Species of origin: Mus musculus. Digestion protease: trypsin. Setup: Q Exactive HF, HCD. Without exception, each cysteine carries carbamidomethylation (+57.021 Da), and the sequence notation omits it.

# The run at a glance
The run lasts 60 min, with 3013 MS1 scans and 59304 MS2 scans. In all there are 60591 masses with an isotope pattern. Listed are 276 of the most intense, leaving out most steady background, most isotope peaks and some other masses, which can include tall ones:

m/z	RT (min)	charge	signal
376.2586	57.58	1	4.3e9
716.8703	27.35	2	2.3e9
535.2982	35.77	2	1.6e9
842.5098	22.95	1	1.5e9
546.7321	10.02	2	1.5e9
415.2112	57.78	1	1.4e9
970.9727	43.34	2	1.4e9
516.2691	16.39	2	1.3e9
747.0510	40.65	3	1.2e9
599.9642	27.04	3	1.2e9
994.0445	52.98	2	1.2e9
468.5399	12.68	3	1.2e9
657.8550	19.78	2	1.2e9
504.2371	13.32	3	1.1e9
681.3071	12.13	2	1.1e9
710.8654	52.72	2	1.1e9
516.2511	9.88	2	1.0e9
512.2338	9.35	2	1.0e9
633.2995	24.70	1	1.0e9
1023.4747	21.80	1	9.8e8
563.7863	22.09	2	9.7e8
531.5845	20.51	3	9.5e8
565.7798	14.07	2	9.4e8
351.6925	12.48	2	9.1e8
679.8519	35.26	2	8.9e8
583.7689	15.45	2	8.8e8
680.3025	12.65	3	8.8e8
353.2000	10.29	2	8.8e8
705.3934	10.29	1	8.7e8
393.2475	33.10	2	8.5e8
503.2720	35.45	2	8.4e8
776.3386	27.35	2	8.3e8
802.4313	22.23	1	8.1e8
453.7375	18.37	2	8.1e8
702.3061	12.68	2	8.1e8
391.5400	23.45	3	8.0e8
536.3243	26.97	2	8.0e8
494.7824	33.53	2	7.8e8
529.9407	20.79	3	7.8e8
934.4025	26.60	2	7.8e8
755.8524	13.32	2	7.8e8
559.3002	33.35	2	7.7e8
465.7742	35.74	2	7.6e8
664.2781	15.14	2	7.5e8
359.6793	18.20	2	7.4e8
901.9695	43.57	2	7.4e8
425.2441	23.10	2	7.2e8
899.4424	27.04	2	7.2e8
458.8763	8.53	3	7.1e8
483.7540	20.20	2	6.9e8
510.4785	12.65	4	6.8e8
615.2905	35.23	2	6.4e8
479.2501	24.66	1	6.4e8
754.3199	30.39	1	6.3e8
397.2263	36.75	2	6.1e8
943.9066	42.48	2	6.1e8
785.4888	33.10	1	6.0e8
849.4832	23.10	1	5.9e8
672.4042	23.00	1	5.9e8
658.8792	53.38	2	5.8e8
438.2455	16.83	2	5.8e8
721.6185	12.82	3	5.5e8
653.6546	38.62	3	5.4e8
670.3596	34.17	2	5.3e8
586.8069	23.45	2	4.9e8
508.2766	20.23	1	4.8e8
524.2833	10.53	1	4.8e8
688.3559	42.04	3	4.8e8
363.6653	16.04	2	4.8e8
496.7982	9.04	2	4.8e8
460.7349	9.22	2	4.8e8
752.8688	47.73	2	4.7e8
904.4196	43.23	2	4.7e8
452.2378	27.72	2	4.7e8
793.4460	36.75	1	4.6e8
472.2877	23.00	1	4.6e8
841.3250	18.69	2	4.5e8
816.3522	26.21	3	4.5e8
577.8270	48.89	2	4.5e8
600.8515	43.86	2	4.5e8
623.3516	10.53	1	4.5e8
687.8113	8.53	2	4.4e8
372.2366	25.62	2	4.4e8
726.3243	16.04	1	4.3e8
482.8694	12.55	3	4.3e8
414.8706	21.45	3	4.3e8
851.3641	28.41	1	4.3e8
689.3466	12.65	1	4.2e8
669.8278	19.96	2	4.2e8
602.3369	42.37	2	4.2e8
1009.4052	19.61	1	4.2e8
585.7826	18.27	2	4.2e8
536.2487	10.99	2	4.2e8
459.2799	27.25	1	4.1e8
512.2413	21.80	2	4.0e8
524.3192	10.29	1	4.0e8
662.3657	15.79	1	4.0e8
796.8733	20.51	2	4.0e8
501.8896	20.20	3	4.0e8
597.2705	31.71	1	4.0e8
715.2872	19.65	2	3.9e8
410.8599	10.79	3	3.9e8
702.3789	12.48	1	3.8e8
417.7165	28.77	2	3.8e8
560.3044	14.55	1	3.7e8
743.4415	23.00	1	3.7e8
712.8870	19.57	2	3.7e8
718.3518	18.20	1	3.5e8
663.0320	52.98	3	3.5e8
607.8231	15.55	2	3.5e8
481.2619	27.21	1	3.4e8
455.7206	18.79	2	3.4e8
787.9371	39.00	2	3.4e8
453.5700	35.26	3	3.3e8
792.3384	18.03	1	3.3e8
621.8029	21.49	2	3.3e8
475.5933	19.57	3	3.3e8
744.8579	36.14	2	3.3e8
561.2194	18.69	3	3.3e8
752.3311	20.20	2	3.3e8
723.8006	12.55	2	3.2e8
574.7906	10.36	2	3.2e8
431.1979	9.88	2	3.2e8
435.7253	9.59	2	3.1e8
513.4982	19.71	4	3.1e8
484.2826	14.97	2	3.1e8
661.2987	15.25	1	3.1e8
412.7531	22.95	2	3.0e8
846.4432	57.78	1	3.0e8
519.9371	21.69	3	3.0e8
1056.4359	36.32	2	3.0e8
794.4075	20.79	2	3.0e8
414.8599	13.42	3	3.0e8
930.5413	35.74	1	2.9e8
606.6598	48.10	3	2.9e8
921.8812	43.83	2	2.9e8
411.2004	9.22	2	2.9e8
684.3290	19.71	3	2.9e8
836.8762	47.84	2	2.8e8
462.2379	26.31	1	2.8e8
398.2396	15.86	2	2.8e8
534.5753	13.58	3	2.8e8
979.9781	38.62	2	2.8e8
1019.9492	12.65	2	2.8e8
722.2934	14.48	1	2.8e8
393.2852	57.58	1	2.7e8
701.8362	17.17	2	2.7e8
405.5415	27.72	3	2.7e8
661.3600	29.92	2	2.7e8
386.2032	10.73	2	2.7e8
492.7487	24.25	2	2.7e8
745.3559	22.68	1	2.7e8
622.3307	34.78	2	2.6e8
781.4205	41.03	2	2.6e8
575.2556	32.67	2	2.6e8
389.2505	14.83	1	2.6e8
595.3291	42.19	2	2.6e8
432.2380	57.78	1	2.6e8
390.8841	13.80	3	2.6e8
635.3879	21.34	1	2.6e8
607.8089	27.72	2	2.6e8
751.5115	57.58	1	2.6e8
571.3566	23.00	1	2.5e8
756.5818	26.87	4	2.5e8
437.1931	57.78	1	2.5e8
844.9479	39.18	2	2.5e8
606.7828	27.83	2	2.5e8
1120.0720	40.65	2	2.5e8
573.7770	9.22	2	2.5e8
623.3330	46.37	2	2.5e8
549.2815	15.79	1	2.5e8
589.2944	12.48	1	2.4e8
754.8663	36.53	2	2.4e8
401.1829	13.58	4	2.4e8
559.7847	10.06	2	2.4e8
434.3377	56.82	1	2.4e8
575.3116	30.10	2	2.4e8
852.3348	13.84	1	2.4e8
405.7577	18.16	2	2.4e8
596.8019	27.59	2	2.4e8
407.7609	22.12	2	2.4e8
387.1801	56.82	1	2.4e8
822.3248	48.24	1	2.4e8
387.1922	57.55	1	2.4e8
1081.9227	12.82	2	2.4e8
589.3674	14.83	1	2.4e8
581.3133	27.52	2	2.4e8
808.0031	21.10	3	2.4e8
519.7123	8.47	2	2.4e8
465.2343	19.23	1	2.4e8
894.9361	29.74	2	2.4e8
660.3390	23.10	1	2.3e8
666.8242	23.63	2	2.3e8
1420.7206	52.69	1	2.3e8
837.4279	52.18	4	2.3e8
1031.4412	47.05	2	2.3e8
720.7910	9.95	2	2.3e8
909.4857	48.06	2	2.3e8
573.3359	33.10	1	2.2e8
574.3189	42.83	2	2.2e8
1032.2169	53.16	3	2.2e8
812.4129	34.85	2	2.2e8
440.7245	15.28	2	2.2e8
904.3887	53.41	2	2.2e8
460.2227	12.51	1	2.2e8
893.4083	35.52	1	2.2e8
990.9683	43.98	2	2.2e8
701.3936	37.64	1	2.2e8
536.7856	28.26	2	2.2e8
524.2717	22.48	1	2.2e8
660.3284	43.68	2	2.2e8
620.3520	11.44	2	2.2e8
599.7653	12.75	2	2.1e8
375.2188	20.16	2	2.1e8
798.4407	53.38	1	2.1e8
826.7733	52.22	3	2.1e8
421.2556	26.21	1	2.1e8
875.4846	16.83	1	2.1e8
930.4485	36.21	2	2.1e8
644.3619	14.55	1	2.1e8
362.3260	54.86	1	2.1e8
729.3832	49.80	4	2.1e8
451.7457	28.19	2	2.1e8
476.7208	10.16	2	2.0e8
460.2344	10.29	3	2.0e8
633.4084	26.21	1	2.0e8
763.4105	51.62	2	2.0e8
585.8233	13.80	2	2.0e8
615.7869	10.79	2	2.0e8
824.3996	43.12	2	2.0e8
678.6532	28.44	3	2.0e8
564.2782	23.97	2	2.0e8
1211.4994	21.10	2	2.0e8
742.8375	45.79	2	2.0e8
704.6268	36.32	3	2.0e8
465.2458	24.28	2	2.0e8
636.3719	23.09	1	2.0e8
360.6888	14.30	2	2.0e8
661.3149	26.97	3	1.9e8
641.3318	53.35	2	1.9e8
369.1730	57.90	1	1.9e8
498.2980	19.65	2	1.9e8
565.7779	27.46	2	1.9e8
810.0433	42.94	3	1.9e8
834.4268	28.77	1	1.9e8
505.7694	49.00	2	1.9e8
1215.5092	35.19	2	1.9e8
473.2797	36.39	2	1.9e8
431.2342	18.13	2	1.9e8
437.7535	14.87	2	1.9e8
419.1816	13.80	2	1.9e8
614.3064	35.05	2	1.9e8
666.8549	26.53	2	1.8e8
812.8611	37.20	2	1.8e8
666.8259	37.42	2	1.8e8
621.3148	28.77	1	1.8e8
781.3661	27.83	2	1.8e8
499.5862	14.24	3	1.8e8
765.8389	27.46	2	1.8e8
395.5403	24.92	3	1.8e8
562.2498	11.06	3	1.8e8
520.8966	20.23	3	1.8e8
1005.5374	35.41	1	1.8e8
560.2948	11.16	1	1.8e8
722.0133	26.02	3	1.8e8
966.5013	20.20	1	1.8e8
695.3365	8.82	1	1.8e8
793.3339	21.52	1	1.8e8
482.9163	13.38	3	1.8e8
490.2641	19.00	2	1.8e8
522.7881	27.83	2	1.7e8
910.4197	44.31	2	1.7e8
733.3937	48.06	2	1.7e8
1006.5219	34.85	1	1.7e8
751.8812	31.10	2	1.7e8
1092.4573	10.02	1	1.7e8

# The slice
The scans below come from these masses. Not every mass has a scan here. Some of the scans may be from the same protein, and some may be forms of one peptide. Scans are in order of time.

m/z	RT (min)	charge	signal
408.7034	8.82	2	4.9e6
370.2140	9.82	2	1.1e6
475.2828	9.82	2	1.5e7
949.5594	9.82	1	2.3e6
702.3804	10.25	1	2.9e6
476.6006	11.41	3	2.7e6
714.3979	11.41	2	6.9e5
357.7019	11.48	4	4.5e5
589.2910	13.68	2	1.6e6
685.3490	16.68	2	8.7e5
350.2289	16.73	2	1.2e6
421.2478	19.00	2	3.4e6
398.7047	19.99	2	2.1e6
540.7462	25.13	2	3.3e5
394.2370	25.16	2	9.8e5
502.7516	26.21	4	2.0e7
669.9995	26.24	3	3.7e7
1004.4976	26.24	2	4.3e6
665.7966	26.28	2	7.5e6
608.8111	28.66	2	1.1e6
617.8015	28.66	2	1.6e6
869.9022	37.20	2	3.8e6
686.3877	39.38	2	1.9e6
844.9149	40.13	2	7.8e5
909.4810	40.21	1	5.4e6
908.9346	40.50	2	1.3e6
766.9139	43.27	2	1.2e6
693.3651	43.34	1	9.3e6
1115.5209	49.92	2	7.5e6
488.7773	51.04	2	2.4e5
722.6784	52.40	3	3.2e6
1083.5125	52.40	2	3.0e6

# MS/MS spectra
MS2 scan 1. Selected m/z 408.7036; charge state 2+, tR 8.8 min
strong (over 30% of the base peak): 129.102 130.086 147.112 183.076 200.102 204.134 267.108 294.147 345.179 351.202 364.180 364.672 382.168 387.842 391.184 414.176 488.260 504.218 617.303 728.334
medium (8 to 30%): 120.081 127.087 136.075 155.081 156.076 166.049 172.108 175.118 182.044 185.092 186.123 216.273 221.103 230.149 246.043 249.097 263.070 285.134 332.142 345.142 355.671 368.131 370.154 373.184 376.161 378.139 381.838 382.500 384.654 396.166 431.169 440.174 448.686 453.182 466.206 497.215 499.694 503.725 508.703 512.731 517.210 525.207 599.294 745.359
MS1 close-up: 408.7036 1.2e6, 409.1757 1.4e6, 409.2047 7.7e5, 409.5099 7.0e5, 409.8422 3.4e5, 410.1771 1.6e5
Interpreted peaks:
129.102: y1-H2O
351.202: y3
364.672: y6-NH3 2+
617.303: y5
147.112: y1
183.076: b2-NH3
200.102: b2
204.134: y2
364.180: y6-H2O 2+
488.260: y4
267.108: int EH
130.086: y1-NH3
728.334: y6-NH3
414.176: int EHF
599.294: y5-H2O
249.097: int EH-H2O
120.081: immonium F
285.134: int HF
373.184: y6 2+
186.123: y2-H2O
466.206: b4
396.166: int EHF-H2O
745.359: y6
172.108: a2
Likeliest peptide: AQEHFGK
Estimated confidence: very strong

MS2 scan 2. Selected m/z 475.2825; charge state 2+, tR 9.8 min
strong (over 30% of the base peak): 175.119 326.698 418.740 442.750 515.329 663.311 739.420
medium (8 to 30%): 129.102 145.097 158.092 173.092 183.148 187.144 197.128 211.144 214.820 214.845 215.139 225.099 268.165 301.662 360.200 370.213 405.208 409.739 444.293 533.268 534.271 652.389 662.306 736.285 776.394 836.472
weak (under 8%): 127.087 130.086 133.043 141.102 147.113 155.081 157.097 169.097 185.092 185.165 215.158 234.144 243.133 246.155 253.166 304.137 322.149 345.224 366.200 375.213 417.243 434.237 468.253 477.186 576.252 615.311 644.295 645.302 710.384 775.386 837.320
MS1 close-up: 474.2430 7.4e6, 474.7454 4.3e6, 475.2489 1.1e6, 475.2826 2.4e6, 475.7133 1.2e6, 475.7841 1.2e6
Interpreted peaks:
418.740: y8 2+
326.698: y6 2+
175.119: y1
515.329: y5
739.420: y7
370.213: y7 2+
444.293: y4
652.389: y6
836.472: y8
183.148: a2
409.739: y8-H2O 2+
158.092: y1-NH3
225.099: int SH
211.144: b2
185.092: int PS
345.224: y3
157.097: int PS-CO
246.155: y2
322.149: int PSH
Likeliest peptide: IPSHAVVAR
Estimated confidence: very strong

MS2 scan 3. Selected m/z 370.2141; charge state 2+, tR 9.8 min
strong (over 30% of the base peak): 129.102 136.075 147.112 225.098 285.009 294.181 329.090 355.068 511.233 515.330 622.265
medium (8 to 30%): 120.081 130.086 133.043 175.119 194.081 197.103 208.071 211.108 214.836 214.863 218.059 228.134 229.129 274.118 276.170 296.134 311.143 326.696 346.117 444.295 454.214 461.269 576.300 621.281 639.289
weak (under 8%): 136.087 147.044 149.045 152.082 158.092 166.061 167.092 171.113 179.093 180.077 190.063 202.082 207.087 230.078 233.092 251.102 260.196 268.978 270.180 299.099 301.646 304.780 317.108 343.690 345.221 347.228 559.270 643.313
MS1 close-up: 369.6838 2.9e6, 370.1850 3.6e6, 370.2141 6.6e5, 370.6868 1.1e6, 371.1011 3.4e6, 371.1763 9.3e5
Relative to scan 2, the neutral mass is about 210.14 Da lighter. The two peak together, so the shorter may have broken off the longer in the ion source. Shared peaks include scan 2's y1, y3, y4, y5 and y6 2+.
Interpreted peaks:
515.330: y5
225.098: b2
175.119: y1
326.696: y6 2+
444.295: y4
197.103: a2
296.134: b3
229.129: y2-NH3
345.221: y3
158.092: y1-NH3
207.087: b2-H2O
270.180: int AVV
Likeliest peptide: SHAVVAR
Estimated confidence: very strong

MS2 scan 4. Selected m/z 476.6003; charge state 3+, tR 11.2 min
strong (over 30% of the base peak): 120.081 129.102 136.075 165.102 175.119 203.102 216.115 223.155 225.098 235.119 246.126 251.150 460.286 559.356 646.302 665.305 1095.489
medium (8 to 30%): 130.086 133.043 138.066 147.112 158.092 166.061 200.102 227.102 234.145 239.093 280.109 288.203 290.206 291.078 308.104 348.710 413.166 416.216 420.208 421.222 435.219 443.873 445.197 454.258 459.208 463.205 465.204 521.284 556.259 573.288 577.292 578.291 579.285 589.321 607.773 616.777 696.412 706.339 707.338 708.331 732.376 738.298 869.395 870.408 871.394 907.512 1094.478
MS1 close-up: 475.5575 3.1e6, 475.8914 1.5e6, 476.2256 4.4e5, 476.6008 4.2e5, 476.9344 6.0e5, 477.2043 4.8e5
Interpreted peaks:
175.119: y1
460.286: y4
251.150: b2
223.155: a2
559.356: y5
907.512: y8
521.284: b5
454.258: y8 2+
435.219: b8 2+
589.321: y11 2+
696.412: y6
732.376: b7
158.092: y1-NH3
348.710: y6 2+
Likeliest peptide: HLAQAPNHVVVSR
Estimated confidence: very strong

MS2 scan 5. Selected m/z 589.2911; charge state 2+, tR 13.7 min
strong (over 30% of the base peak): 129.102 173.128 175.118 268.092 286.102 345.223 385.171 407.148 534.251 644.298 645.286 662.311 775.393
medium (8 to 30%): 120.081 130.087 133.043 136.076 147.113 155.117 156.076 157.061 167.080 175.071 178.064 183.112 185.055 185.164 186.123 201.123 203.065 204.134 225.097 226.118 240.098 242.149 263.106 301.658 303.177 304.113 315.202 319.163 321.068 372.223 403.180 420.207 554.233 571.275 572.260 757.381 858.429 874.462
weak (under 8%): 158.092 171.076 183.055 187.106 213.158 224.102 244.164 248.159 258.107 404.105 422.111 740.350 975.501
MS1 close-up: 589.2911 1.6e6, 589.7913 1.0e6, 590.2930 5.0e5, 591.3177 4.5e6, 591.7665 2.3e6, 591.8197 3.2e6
Interpreted peaks:
286.102: b3-H2O
775.393: y7
129.102: y1-H2O
534.251: y5
644.298: y6-H2O
662.311: y6
385.171: b4-H2O
645.286: y6-NH3
173.128: int TV-CO
204.134: y2
874.462: y8
304.113: b3
147.113: y1
201.123: int TV
175.071: a2
420.207: y4
183.112: int TV-H2O
242.149: int LQ
757.381: y7-H2O
319.163: y3
185.055: b2-H2O
203.065: b2
130.087: y1-NH3
186.123: y2-H2O
185.164: int VL-CO
403.180: b4
187.106: y2-NH3
975.501: y9
740.350: b7-H2O
213.158: int VL
Likeliest peptide: DSTVLQNTDGK
Estimated confidence: very strong

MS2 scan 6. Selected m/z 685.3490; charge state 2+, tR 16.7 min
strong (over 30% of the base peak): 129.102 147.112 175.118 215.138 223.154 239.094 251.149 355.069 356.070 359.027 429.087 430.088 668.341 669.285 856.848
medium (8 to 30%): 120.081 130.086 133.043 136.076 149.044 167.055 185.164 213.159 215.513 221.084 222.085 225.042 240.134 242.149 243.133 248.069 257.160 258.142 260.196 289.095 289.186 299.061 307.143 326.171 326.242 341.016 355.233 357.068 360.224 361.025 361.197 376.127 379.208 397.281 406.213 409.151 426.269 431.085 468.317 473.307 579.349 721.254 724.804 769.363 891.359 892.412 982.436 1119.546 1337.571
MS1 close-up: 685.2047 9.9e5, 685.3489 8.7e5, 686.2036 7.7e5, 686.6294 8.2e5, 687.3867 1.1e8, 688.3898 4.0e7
Interpreted peaks:
251.149: b2
223.154: a2
129.102: y1-H2O
147.112: y1
361.197: b3-H2O
1119.546: y9
130.086: y1-NH3
133.043: immonium C(cam)
258.142: y2-NH3
982.436: b8
892.412: y7
379.208: b3
257.160: y2-H2O
Likeliest peptide: HLQVSCQELQK
Estimated confidence: very strong

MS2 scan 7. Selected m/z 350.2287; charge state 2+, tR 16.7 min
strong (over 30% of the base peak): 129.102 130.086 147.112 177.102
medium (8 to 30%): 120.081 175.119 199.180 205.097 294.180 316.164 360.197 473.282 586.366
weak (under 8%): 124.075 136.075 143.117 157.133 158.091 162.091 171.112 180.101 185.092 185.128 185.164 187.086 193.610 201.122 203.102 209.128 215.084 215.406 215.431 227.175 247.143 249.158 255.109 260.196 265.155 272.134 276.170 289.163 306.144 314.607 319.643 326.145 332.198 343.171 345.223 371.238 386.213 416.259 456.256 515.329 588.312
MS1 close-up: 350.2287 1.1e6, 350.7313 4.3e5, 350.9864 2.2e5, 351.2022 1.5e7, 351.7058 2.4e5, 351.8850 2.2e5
Interpreted peaks:
586.366: y6
175.119: y1
515.329: y5
416.259: y4
157.133: a2
185.128: b2
345.223: y3
158.091: y1-NH3
Likeliest peptide: LAVAAVR
Estimated confidence: strong

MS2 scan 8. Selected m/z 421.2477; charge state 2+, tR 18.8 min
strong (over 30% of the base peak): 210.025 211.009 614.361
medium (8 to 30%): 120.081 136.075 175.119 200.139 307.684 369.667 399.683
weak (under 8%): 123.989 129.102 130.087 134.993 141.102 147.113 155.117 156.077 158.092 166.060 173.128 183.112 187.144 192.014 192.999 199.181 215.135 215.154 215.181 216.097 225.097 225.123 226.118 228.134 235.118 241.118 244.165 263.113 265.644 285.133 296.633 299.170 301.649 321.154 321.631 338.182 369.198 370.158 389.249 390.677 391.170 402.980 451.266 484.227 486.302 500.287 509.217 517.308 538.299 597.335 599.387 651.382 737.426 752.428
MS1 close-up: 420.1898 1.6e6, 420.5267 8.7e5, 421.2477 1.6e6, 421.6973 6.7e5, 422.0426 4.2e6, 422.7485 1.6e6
Interpreted peaks:
614.361: y5
200.139: a2
307.684: y5 2+
129.102: y1-H2O
244.165: y2
486.302: y4
228.134: b2
147.113: y1
130.087: y1-NH3
299.170: y5-NH3 2+
597.335: y5-NH3
338.182: b3-H2O
Likeliest peptide: QVQNKPK
Estimated confidence: strong
Probably co-isolated: FHSHTLSLYR/3 at m/z 420.89, with y1 175.119, b2 285.133, y3 451.266, y4 538.299, y5 651.382, y6 752.428

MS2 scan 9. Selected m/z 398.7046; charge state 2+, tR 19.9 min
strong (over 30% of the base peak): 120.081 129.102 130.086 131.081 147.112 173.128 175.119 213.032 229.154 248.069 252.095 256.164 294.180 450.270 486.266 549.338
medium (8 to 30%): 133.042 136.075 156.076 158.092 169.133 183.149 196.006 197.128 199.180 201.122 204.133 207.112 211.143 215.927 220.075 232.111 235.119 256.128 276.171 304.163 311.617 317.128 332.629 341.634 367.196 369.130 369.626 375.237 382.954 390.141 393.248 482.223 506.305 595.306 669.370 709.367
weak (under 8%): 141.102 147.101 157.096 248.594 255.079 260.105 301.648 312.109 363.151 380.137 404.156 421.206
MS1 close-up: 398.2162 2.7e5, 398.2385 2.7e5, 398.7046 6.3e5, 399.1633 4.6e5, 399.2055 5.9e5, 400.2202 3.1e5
Interpreted peaks:
294.180: y2
129.102: y1-H2O
450.270: y4
549.338: y5
248.069: b2
120.081: immonium F
147.112: y1
130.086: y1-NH3
256.164: int VGV
220.075: a2
276.171: y2-H2O
709.367: y6
375.237: y3-H2O
133.042: immonium C(cam)
317.128: int CVG
304.163: int GVF
393.248: y3
404.156: b4
Likeliest peptide: SCVGVFK
Estimated confidence: very strong

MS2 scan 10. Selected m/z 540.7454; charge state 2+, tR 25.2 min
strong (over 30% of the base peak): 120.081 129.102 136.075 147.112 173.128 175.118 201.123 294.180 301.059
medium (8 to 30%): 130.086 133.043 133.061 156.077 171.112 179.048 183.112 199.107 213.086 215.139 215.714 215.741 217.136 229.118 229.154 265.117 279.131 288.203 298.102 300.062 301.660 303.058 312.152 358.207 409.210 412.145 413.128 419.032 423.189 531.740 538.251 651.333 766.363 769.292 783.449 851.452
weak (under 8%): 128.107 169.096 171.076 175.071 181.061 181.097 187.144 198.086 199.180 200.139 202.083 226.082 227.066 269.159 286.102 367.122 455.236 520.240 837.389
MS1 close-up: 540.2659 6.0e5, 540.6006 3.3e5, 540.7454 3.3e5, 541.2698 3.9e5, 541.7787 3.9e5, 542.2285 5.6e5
Interpreted peaks:
294.180: y2
129.102: y1-H2O
120.081: immonium F
147.112: y1
130.086: y1-NH3
531.740: precursor-H2O 2+
769.292: b7-H2O
409.210: y3
413.128: b4-NH3
651.333: y5
538.251: y4
412.145: b4-H2O
766.363: y6
298.102: b3-NH3
226.082: b2-H2O
837.389: y7
227.066: b2-NH3
520.240: y4-H2O
Likeliest peptide: QDADIEDFK
Estimated confidence: very strong

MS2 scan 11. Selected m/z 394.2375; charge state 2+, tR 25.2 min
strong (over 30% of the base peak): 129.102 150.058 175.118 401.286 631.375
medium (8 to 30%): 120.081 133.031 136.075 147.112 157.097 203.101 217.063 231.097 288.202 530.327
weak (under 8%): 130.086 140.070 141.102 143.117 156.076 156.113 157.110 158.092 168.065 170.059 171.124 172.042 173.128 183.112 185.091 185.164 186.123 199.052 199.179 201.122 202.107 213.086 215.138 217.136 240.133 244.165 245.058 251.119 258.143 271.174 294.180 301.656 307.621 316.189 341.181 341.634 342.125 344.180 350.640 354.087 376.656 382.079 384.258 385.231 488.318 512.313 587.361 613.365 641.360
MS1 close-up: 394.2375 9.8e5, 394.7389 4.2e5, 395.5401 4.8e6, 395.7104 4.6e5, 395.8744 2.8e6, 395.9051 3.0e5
Interpreted peaks:
129.102: a2
631.375: y5
401.286: y3
175.118: y1
530.327: y4
157.097: b2
231.097: int TE
288.202: y2
203.101: int TE-CO
271.174: y2-NH3
385.231: precursor-H2O 2+
201.122: int VT
173.128: int VT-CO
240.133: b3-H2O
213.086: int TE-H2O
158.092: y1-NH3
344.180: int TEI
258.143: b3
384.258: y3-NH3
512.313: y4-H2O
316.189: y5 2+
183.112: int VT-H2O
157.110: y1-H2O
Likeliest peptide: GVTEILR
Estimated confidence: very strong

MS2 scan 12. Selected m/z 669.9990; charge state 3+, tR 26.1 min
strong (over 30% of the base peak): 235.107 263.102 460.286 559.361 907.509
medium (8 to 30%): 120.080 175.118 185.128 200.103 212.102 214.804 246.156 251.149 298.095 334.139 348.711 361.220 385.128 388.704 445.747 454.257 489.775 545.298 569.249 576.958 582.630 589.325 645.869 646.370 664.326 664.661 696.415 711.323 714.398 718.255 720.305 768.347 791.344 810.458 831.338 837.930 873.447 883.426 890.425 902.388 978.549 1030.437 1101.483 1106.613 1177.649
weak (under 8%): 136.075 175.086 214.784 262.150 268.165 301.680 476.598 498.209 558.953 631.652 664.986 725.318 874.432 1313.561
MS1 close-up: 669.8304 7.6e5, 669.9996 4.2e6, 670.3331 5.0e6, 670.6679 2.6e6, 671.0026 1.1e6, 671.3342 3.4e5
Compared with scan 4, this peptide measures about 580.20 Da heavier. The peaks in common include that scan's y1, y4, y5, y6, y6 2+, y8, y8 2+ and y11 2+. Shifted by that mass, divided by the ion's charge: scan 4's b2 to 831.338 (b7 here), b5 to 1101.483 (b10 here), b8 2+ to 725.318 (b13 2+ here).
Interpreted peaks:
235.107: a2
263.102: b2
460.286: y4
907.509: y8
559.361: y5
348.711: y6 2+
454.257: y8 2+
334.139: b3
589.325: y11 2+
175.118: y1
696.415: y6
120.080: immonium F
714.398: y13 2+
582.630: y16 3+
1177.649: y11
978.549: y9
664.661: precursor-NH3 3+ iso1
489.775: y9 2+
445.747: y8-NH3 2+
361.220: y3
251.149: int HL
873.447: y16 2+
646.370: int PNHVVV
1101.483: b10
645.869: y12 2+
810.458: y7
902.388: b8
385.128: int SCH
837.930: y15 2+
298.095: int CH
831.338: b7
718.255: b6
185.128: int LA
545.298: y10-NH3 2+
664.326: precursor-NH3 3+
200.103: int AQ
1106.613: y10
1030.437: b9
212.102: int PN
262.150: y2
631.652: y17 3+
725.318: b13 2+
558.953: y15 3+
498.209: int SCHL
Likeliest peptide: DFASCHLAQAPNHVVVSR
Estimated confidence: very strong

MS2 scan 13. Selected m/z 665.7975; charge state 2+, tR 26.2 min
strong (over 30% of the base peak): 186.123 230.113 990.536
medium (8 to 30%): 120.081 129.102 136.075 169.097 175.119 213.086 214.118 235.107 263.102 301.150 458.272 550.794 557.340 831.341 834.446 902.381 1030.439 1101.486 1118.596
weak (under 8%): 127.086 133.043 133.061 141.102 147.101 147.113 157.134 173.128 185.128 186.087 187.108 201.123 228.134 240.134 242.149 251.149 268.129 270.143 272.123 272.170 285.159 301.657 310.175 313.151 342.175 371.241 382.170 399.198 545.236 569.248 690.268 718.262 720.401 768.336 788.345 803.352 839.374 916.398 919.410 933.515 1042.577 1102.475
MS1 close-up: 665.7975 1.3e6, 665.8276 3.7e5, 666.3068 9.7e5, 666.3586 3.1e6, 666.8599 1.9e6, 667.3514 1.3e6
Compared with scan 12, this peptide measures about 677.39 Da lighter. Recurring here: scan 12's b2, b6, b7, b8, b9 and b10. Shifted by that mass: scan 12's y7 to 133.061 (y1 here), y8 to 230.113 (y2 here), y9 to 301.150 (y3 here).
Interpreted peaks:
230.113: y2
235.107: a2
213.086: y2-NH3
902.381: b8
1030.439: b9
831.341: b7
301.150: y3
263.102: b2
1101.486: b10
120.081: immonium F
718.262: b6
133.061: y1
803.352: a7
133.043: immonium C(cam)
690.268: a6
Likeliest peptide: DFASCHLAQAPN
Estimated confidence: very strong

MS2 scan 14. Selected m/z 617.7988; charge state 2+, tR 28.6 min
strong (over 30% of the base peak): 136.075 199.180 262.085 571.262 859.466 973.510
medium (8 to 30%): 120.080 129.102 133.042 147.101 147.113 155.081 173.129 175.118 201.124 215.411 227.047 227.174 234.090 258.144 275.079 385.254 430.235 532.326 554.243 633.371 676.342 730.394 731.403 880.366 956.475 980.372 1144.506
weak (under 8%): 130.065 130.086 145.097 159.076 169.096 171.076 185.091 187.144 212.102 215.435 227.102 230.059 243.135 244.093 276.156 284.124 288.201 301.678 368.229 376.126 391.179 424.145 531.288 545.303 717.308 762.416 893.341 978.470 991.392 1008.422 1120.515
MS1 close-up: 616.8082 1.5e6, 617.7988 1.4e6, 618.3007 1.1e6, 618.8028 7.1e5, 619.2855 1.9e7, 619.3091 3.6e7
Interpreted peaks:
859.466: y7
262.085: b2
973.510: y8
175.118: y1
385.254: y3
430.235: y7 2+
633.371: y5
120.080: immonium F
234.090: a2
532.326: y4
275.079: int CN
133.042: immonium C(cam)
956.475: y8-NH3
376.126: b3
762.416: y6
368.229: y3-NH3
288.201: y2
227.102: int PE
212.102: int NP
Likeliest peptide: TCNPETFPLR
Estimated confidence: very strong

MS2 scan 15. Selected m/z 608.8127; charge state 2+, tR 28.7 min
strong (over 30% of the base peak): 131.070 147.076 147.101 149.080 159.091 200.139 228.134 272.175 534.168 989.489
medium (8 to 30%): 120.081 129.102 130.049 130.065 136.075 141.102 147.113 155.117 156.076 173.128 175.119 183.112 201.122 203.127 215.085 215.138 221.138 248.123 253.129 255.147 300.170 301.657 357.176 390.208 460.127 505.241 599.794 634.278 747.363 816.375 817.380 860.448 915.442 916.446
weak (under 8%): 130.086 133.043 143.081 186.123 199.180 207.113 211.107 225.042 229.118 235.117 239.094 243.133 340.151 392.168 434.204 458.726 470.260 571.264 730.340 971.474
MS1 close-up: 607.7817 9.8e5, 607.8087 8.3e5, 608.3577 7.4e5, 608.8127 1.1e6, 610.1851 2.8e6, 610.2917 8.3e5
Interpreted peaks:
200.139: a2
989.489: y8
228.134: b2
747.363: y6
860.448: y7
357.176: b3
634.278: y5
175.119: y1
390.208: y3
505.241: y4
971.474: y8-H2O
211.107: b2-NH3
470.260: b4
340.151: b3-NH3
730.340: y6-NH3
Likeliest peptide: NIELIEDSQR
Estimated confidence: very strong

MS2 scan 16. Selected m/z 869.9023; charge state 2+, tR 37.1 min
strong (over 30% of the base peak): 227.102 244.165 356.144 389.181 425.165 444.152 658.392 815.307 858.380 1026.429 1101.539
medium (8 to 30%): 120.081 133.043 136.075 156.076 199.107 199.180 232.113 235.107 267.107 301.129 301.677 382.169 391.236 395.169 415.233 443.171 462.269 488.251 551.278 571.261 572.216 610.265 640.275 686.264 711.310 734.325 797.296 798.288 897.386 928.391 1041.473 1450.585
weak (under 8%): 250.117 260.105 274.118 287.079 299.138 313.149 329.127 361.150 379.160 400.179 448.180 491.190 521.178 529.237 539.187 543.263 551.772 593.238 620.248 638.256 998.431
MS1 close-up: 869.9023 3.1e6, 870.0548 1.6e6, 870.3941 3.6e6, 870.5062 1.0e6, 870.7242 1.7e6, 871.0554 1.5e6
Interpreted peaks:
1101.539: y10
658.392: y6
444.152: int PCAD
244.165: y2
120.081: immonium F
551.278: y10 2+
462.269: y4
610.265: a6
640.275: int PCADPV
391.236: y3
415.233: int PVAF
235.107: b2
133.043: immonium C(cam)
274.118: b3-H2O
521.178: b5-H2O
638.256: b6
379.160: b4
620.248: b6-H2O
361.150: b4-H2O
329.127: int PCA
539.187: b5
Likeliest peptide: FSGSCVPCADPVAFPK
Estimated confidence: very strong

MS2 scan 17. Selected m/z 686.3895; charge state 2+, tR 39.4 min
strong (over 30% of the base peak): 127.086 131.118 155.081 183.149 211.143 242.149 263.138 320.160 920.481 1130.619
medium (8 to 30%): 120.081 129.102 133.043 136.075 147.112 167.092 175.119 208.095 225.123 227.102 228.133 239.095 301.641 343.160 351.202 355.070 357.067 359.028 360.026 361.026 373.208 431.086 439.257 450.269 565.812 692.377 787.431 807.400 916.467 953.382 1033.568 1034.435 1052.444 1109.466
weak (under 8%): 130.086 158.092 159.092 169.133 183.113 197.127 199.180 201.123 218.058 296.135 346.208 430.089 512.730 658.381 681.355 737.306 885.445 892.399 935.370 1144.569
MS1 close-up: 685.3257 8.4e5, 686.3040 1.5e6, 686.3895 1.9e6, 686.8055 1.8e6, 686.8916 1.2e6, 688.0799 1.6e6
Interpreted peaks:
1130.619: y10
242.149: b2
920.481: y8
565.812: y10 2+
343.160: int LDN
225.123: b2-NH3
120.081: immonium F
807.400: y7
147.112: y1
692.377: y6
129.102: y1-H2O
1033.568: y9
351.202: y3
439.257: int PLLD
450.269: y4
130.086: y1-NH3
681.355: int PLLDNQ
Likeliest peptide: LQPLLDNQVGFK
Estimated confidence: very strong

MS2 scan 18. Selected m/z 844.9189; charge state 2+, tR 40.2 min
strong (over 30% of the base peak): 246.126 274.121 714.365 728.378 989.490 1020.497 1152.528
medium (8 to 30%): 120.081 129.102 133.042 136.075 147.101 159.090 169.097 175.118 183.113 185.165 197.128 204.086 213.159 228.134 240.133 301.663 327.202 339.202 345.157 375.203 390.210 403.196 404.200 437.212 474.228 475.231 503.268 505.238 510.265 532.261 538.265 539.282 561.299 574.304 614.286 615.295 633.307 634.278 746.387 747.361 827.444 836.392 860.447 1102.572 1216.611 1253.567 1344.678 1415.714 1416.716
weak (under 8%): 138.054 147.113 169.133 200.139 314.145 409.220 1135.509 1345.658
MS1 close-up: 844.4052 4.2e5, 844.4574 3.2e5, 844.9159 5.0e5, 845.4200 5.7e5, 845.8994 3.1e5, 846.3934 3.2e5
Compared with scan 15, the neutral mass is about 472.21 Da heavier. Shared peaks include that scan's y1, y3, y4, y5, y6, y7 and y8.
Interpreted peaks:
246.126: a2
274.121: b2
989.490: y8
390.210: y3
345.157: b3
1216.611: y10
175.118: y1
634.278: y5
1416.716: y12 iso1
747.361: y6
1415.714: y12
133.042: a1
860.447: y7
836.392: precursor-NH3 2+
1102.572: y9
1344.678: y11
505.238: y4
314.145: int AQN
Likeliest peptide: CIAQNIELIEDSQR
Estimated confidence: very strong

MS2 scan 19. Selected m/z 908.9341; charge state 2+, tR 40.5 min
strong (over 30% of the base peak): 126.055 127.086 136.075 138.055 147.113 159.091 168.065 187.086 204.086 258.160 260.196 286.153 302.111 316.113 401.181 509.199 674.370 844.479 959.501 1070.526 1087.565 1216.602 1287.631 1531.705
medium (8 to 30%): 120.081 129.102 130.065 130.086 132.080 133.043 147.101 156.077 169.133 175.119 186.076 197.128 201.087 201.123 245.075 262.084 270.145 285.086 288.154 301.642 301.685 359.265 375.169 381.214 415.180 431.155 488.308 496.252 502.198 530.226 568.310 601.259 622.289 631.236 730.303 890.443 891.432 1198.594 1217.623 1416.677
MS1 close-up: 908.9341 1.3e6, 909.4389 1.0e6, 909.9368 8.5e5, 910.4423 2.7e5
Interpreted peaks:
286.153: b2
258.160: a2
674.370: y6
844.479: y8
1531.705: y14
159.091: immonium W
401.181: b3
316.113: int DEA
1216.602: y11
147.113: y1
959.501: y9
1287.631: y12
302.111: int WD
260.196: y2
1087.565: y10
1070.526: y10-NH3
129.102: y1-H2O
431.155: int WDE
488.308: y4
245.075: int DE
415.180: int GEEV
530.226: b4
359.265: y3
730.303: b6
601.259: b5
130.086: y1-NH3
1198.594: y11-H2O
1416.677: y13
201.087: int EA
Likeliest peptide: VWDEAEQDGIGEEVLK
Estimated confidence: very strong

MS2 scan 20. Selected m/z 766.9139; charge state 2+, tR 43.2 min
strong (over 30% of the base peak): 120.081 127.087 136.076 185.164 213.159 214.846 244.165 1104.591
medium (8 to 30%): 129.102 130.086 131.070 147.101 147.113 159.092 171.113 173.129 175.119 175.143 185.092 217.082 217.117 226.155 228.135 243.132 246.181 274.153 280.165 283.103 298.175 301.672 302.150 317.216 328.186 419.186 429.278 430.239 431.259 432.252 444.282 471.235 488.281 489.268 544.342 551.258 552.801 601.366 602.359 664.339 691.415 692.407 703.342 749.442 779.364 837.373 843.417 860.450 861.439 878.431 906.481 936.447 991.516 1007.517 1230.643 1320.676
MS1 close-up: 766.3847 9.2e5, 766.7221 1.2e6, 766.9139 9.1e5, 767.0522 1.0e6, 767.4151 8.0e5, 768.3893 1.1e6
Interpreted peaks:
185.164: a2
136.076: immonium Y
213.159: b2
1104.591: y10
244.165: y2
328.186: b3
1320.676: y12
552.801: y10 2+
129.102: y1-H2O
147.113: y1
130.086: y1-NH3
280.165: int SLP-H2O
906.481: y8
226.155: y2-H2O
444.282: y4
298.175: int SLP
Likeliest peptide: LVDTPTGYIESLPK
Estimated confidence: very strong

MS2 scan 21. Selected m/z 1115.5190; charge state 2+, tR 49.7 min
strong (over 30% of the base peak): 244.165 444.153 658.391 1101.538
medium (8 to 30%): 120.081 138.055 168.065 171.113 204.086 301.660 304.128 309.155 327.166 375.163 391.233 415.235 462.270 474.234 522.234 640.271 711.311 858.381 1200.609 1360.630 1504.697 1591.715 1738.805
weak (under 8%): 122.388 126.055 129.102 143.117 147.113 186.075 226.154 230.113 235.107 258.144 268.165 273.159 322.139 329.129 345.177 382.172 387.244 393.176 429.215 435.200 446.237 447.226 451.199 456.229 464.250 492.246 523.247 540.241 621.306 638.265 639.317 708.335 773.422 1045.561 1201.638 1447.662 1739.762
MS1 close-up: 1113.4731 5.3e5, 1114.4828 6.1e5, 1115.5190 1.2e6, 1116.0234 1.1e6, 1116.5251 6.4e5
Compared with scan 16, this peptide measures about 491.23 Da heavier. Shared peaks include that scan's y2, y3, y4, y6 and y10.
Interpreted peaks:
1101.538: y10
658.391: y6
244.165: y2
444.153: int PCAD
391.233: y3
120.081: immonium F
1591.715: y15
304.128: int SSF-H2O
1504.697: y14
327.166: b4-H2O
462.270: y4
1200.609: y11
474.234: b5-H2O
171.113: b2
415.235: int PVAF
1360.630: y12
640.271: int PCADPV
1738.805: y16
322.139: int SSF
226.154: y2-H2O
773.422: y7
464.250: a5
268.165: int PVA
143.117: a2
258.144: b3
1447.662: y13
639.317: b6
235.107: int SF
147.113: y1
621.306: b6-H2O
129.102: y1-H2O
492.246: b5
708.335: b7-H2O
329.129: int PCA
345.177: b4
Likeliest peptide: AVSSFFSGSCVPCADPVAFPK
Estimated confidence: very strong

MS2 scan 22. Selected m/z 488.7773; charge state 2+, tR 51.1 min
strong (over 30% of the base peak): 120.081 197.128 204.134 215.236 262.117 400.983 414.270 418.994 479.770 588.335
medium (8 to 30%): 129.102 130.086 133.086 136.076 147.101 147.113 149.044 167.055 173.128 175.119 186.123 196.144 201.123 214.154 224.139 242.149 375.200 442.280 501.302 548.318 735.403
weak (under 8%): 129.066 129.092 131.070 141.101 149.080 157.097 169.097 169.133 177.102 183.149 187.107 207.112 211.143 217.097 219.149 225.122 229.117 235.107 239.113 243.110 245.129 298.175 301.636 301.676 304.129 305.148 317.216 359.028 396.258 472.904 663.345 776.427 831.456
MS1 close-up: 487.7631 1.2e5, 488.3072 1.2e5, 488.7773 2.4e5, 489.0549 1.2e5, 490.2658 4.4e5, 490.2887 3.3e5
Interpreted peaks:
120.081: immonium F
414.270: y4
204.134: y2
479.770: precursor-H2O 2+
588.335: y6
735.403: y7
214.154: a2
501.302: y5
129.102: y1-H2O
224.139: b2-H2O
147.113: y1
130.086: y1-NH3
186.123: y2-H2O
242.149: b2
396.258: y4-H2O
317.216: y3
187.107: y2-NH3
298.175: int SPL
225.122: b2-NH3
831.456: y8-NH3
Likeliest peptide: QLFSSPLGK
Estimated confidence: very strong

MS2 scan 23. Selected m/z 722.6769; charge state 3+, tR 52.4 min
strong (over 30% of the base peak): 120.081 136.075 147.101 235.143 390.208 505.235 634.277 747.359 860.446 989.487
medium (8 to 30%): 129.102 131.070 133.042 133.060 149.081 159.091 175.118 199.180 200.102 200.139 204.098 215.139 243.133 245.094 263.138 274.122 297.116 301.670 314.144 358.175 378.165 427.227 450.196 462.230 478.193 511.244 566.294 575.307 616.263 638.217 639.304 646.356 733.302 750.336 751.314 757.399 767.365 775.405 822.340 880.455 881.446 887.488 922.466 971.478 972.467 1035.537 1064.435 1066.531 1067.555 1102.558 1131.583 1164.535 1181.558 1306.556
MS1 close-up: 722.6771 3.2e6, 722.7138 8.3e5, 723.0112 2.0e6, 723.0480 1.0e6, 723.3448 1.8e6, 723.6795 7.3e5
Against scan 18, this peptide measures about 477.19 Da heavier. Recurring here: scan 18's y1, y3, y4, y5, y6, y7, y8 and y9. Shifted by that mass: scan 18's b2 to 751.314 (b7 here), b3 to 822.340 (b8 here).
Interpreted peaks:
634.277: y5
747.359: y6
989.487: y8
860.446: y7
390.208: y3
505.235: y4
120.081: immonium F
175.118: y1
751.314: b7
243.133: int IE
1064.435: b10
200.102: int AQ
215.139: int IE-CO
478.193: b5
971.478: y8-H2O
274.122: int CI
314.144: int AQN
450.196: a5
822.340: b8
638.217: b6
616.263: y5-H2O
972.467: y8-NH3
427.227: int IAQN
1102.558: y9
733.302: b7-H2O
1306.556: b12
133.042: immonium C(cam)
Likeliest peptide: ASDGFCIAQNIELIEDSQR
Estimated confidence: very strong

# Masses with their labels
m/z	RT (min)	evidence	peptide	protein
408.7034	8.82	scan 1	AQEHFGK	Tf (or a close relative)
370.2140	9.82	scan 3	SHAVVAR	Tf
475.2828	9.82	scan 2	IPSHAVVAR	Tf
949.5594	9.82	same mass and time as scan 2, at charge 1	IPSHAVVAR	Tf
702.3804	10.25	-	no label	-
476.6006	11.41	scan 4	HLAQAPNHVVVSR	Tf
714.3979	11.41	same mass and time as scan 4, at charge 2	HLAQAPNHVVVSR	Tf
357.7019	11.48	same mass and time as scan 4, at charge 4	HLAQAPNHVVVSR	Tf
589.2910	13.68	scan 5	DSTVLQNTDGK	Ltf
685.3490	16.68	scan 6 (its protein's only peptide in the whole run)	HLQVSCQELQK	Lrrn4cl (rests on one peptide)
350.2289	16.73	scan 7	LAVAAVR	Ltf
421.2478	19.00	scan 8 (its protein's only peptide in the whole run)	QVQNKPK	Cdc27 (rests on one peptide)
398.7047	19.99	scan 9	SCVGVFK	Hspa5
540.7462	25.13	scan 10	QDADIEDFK	Hspa5
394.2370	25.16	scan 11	GVTEILR	Slc44a2
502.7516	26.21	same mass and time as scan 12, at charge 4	DFASCHLAQAPNHVVVSR	Tf
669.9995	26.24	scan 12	DFASCHLAQAPNHVVVSR	Tf
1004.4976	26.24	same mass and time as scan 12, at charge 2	DFASCHLAQAPNHVVVSR	Tf
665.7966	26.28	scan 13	DFASCHLAQAPN	Tf
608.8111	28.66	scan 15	NIELIEDSQR	Ly6c1 (or a close relative)
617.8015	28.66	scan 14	TCNPETFPLR	Slc44a2
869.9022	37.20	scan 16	FSGSCVPCADPVAFPK	Tf
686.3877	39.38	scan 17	LQPLLDNQVGFK	Psmb1
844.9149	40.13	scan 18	CIAQNIELIEDSQR	Ly6c1 (or a close relative)
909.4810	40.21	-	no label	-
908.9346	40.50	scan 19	VWDEAEQDGIGEEVLK	Psmc3
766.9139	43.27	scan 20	LVDTPTGYIESLPK	Nap1l1
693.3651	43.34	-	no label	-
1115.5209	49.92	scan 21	AVSSFFSGSCVPCADPVAFPK	Tf
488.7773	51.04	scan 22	QLFSSPLGK	Tf
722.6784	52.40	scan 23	ASDGFCIAQNIELIEDSQR	Ly6c1 (or a close relative)
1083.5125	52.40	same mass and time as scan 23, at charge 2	ASDGFCIAQNIELIEDSQR	Ly6c1 (or a close relative)

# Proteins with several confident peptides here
- Scans 1, 2, 3, 4, 12, 13, 16, 21 and 22: 9 peptides of Serotransferrin (Tf, Q921I1). These scans cover residues 168-188, 265-273, 289-295, 302-310 and 593-610 of its 697 residues. 1 of the peptides could also come from a close relative.
- Scans 5 and 7: 2 peptides of Lactotransferrin (Ltf, P08071). These scans cover residues 452-458 and 563-573 of its 707 residues.
- Scans 9 and 10: 2 peptides of Endoplasmic reticulum chaperone BiP (Hspa5, P20029). These scans cover residues 41-47 and 610-618 of its 655 residues.
- Scans 11 and 14: 2 peptides of Choline transporter-like protein 2 (Slc44a2, Q8BY89). These scans cover residues 148-154 and 407-416 of its 706 residues.
- Scans 15, 18 and 23: 3 peptides of Lymphocyte antigen 6C1 (Ly6c1, P0CW02). These scans cover residues 48-66 of its 131 residues. Each could also come from a close relative.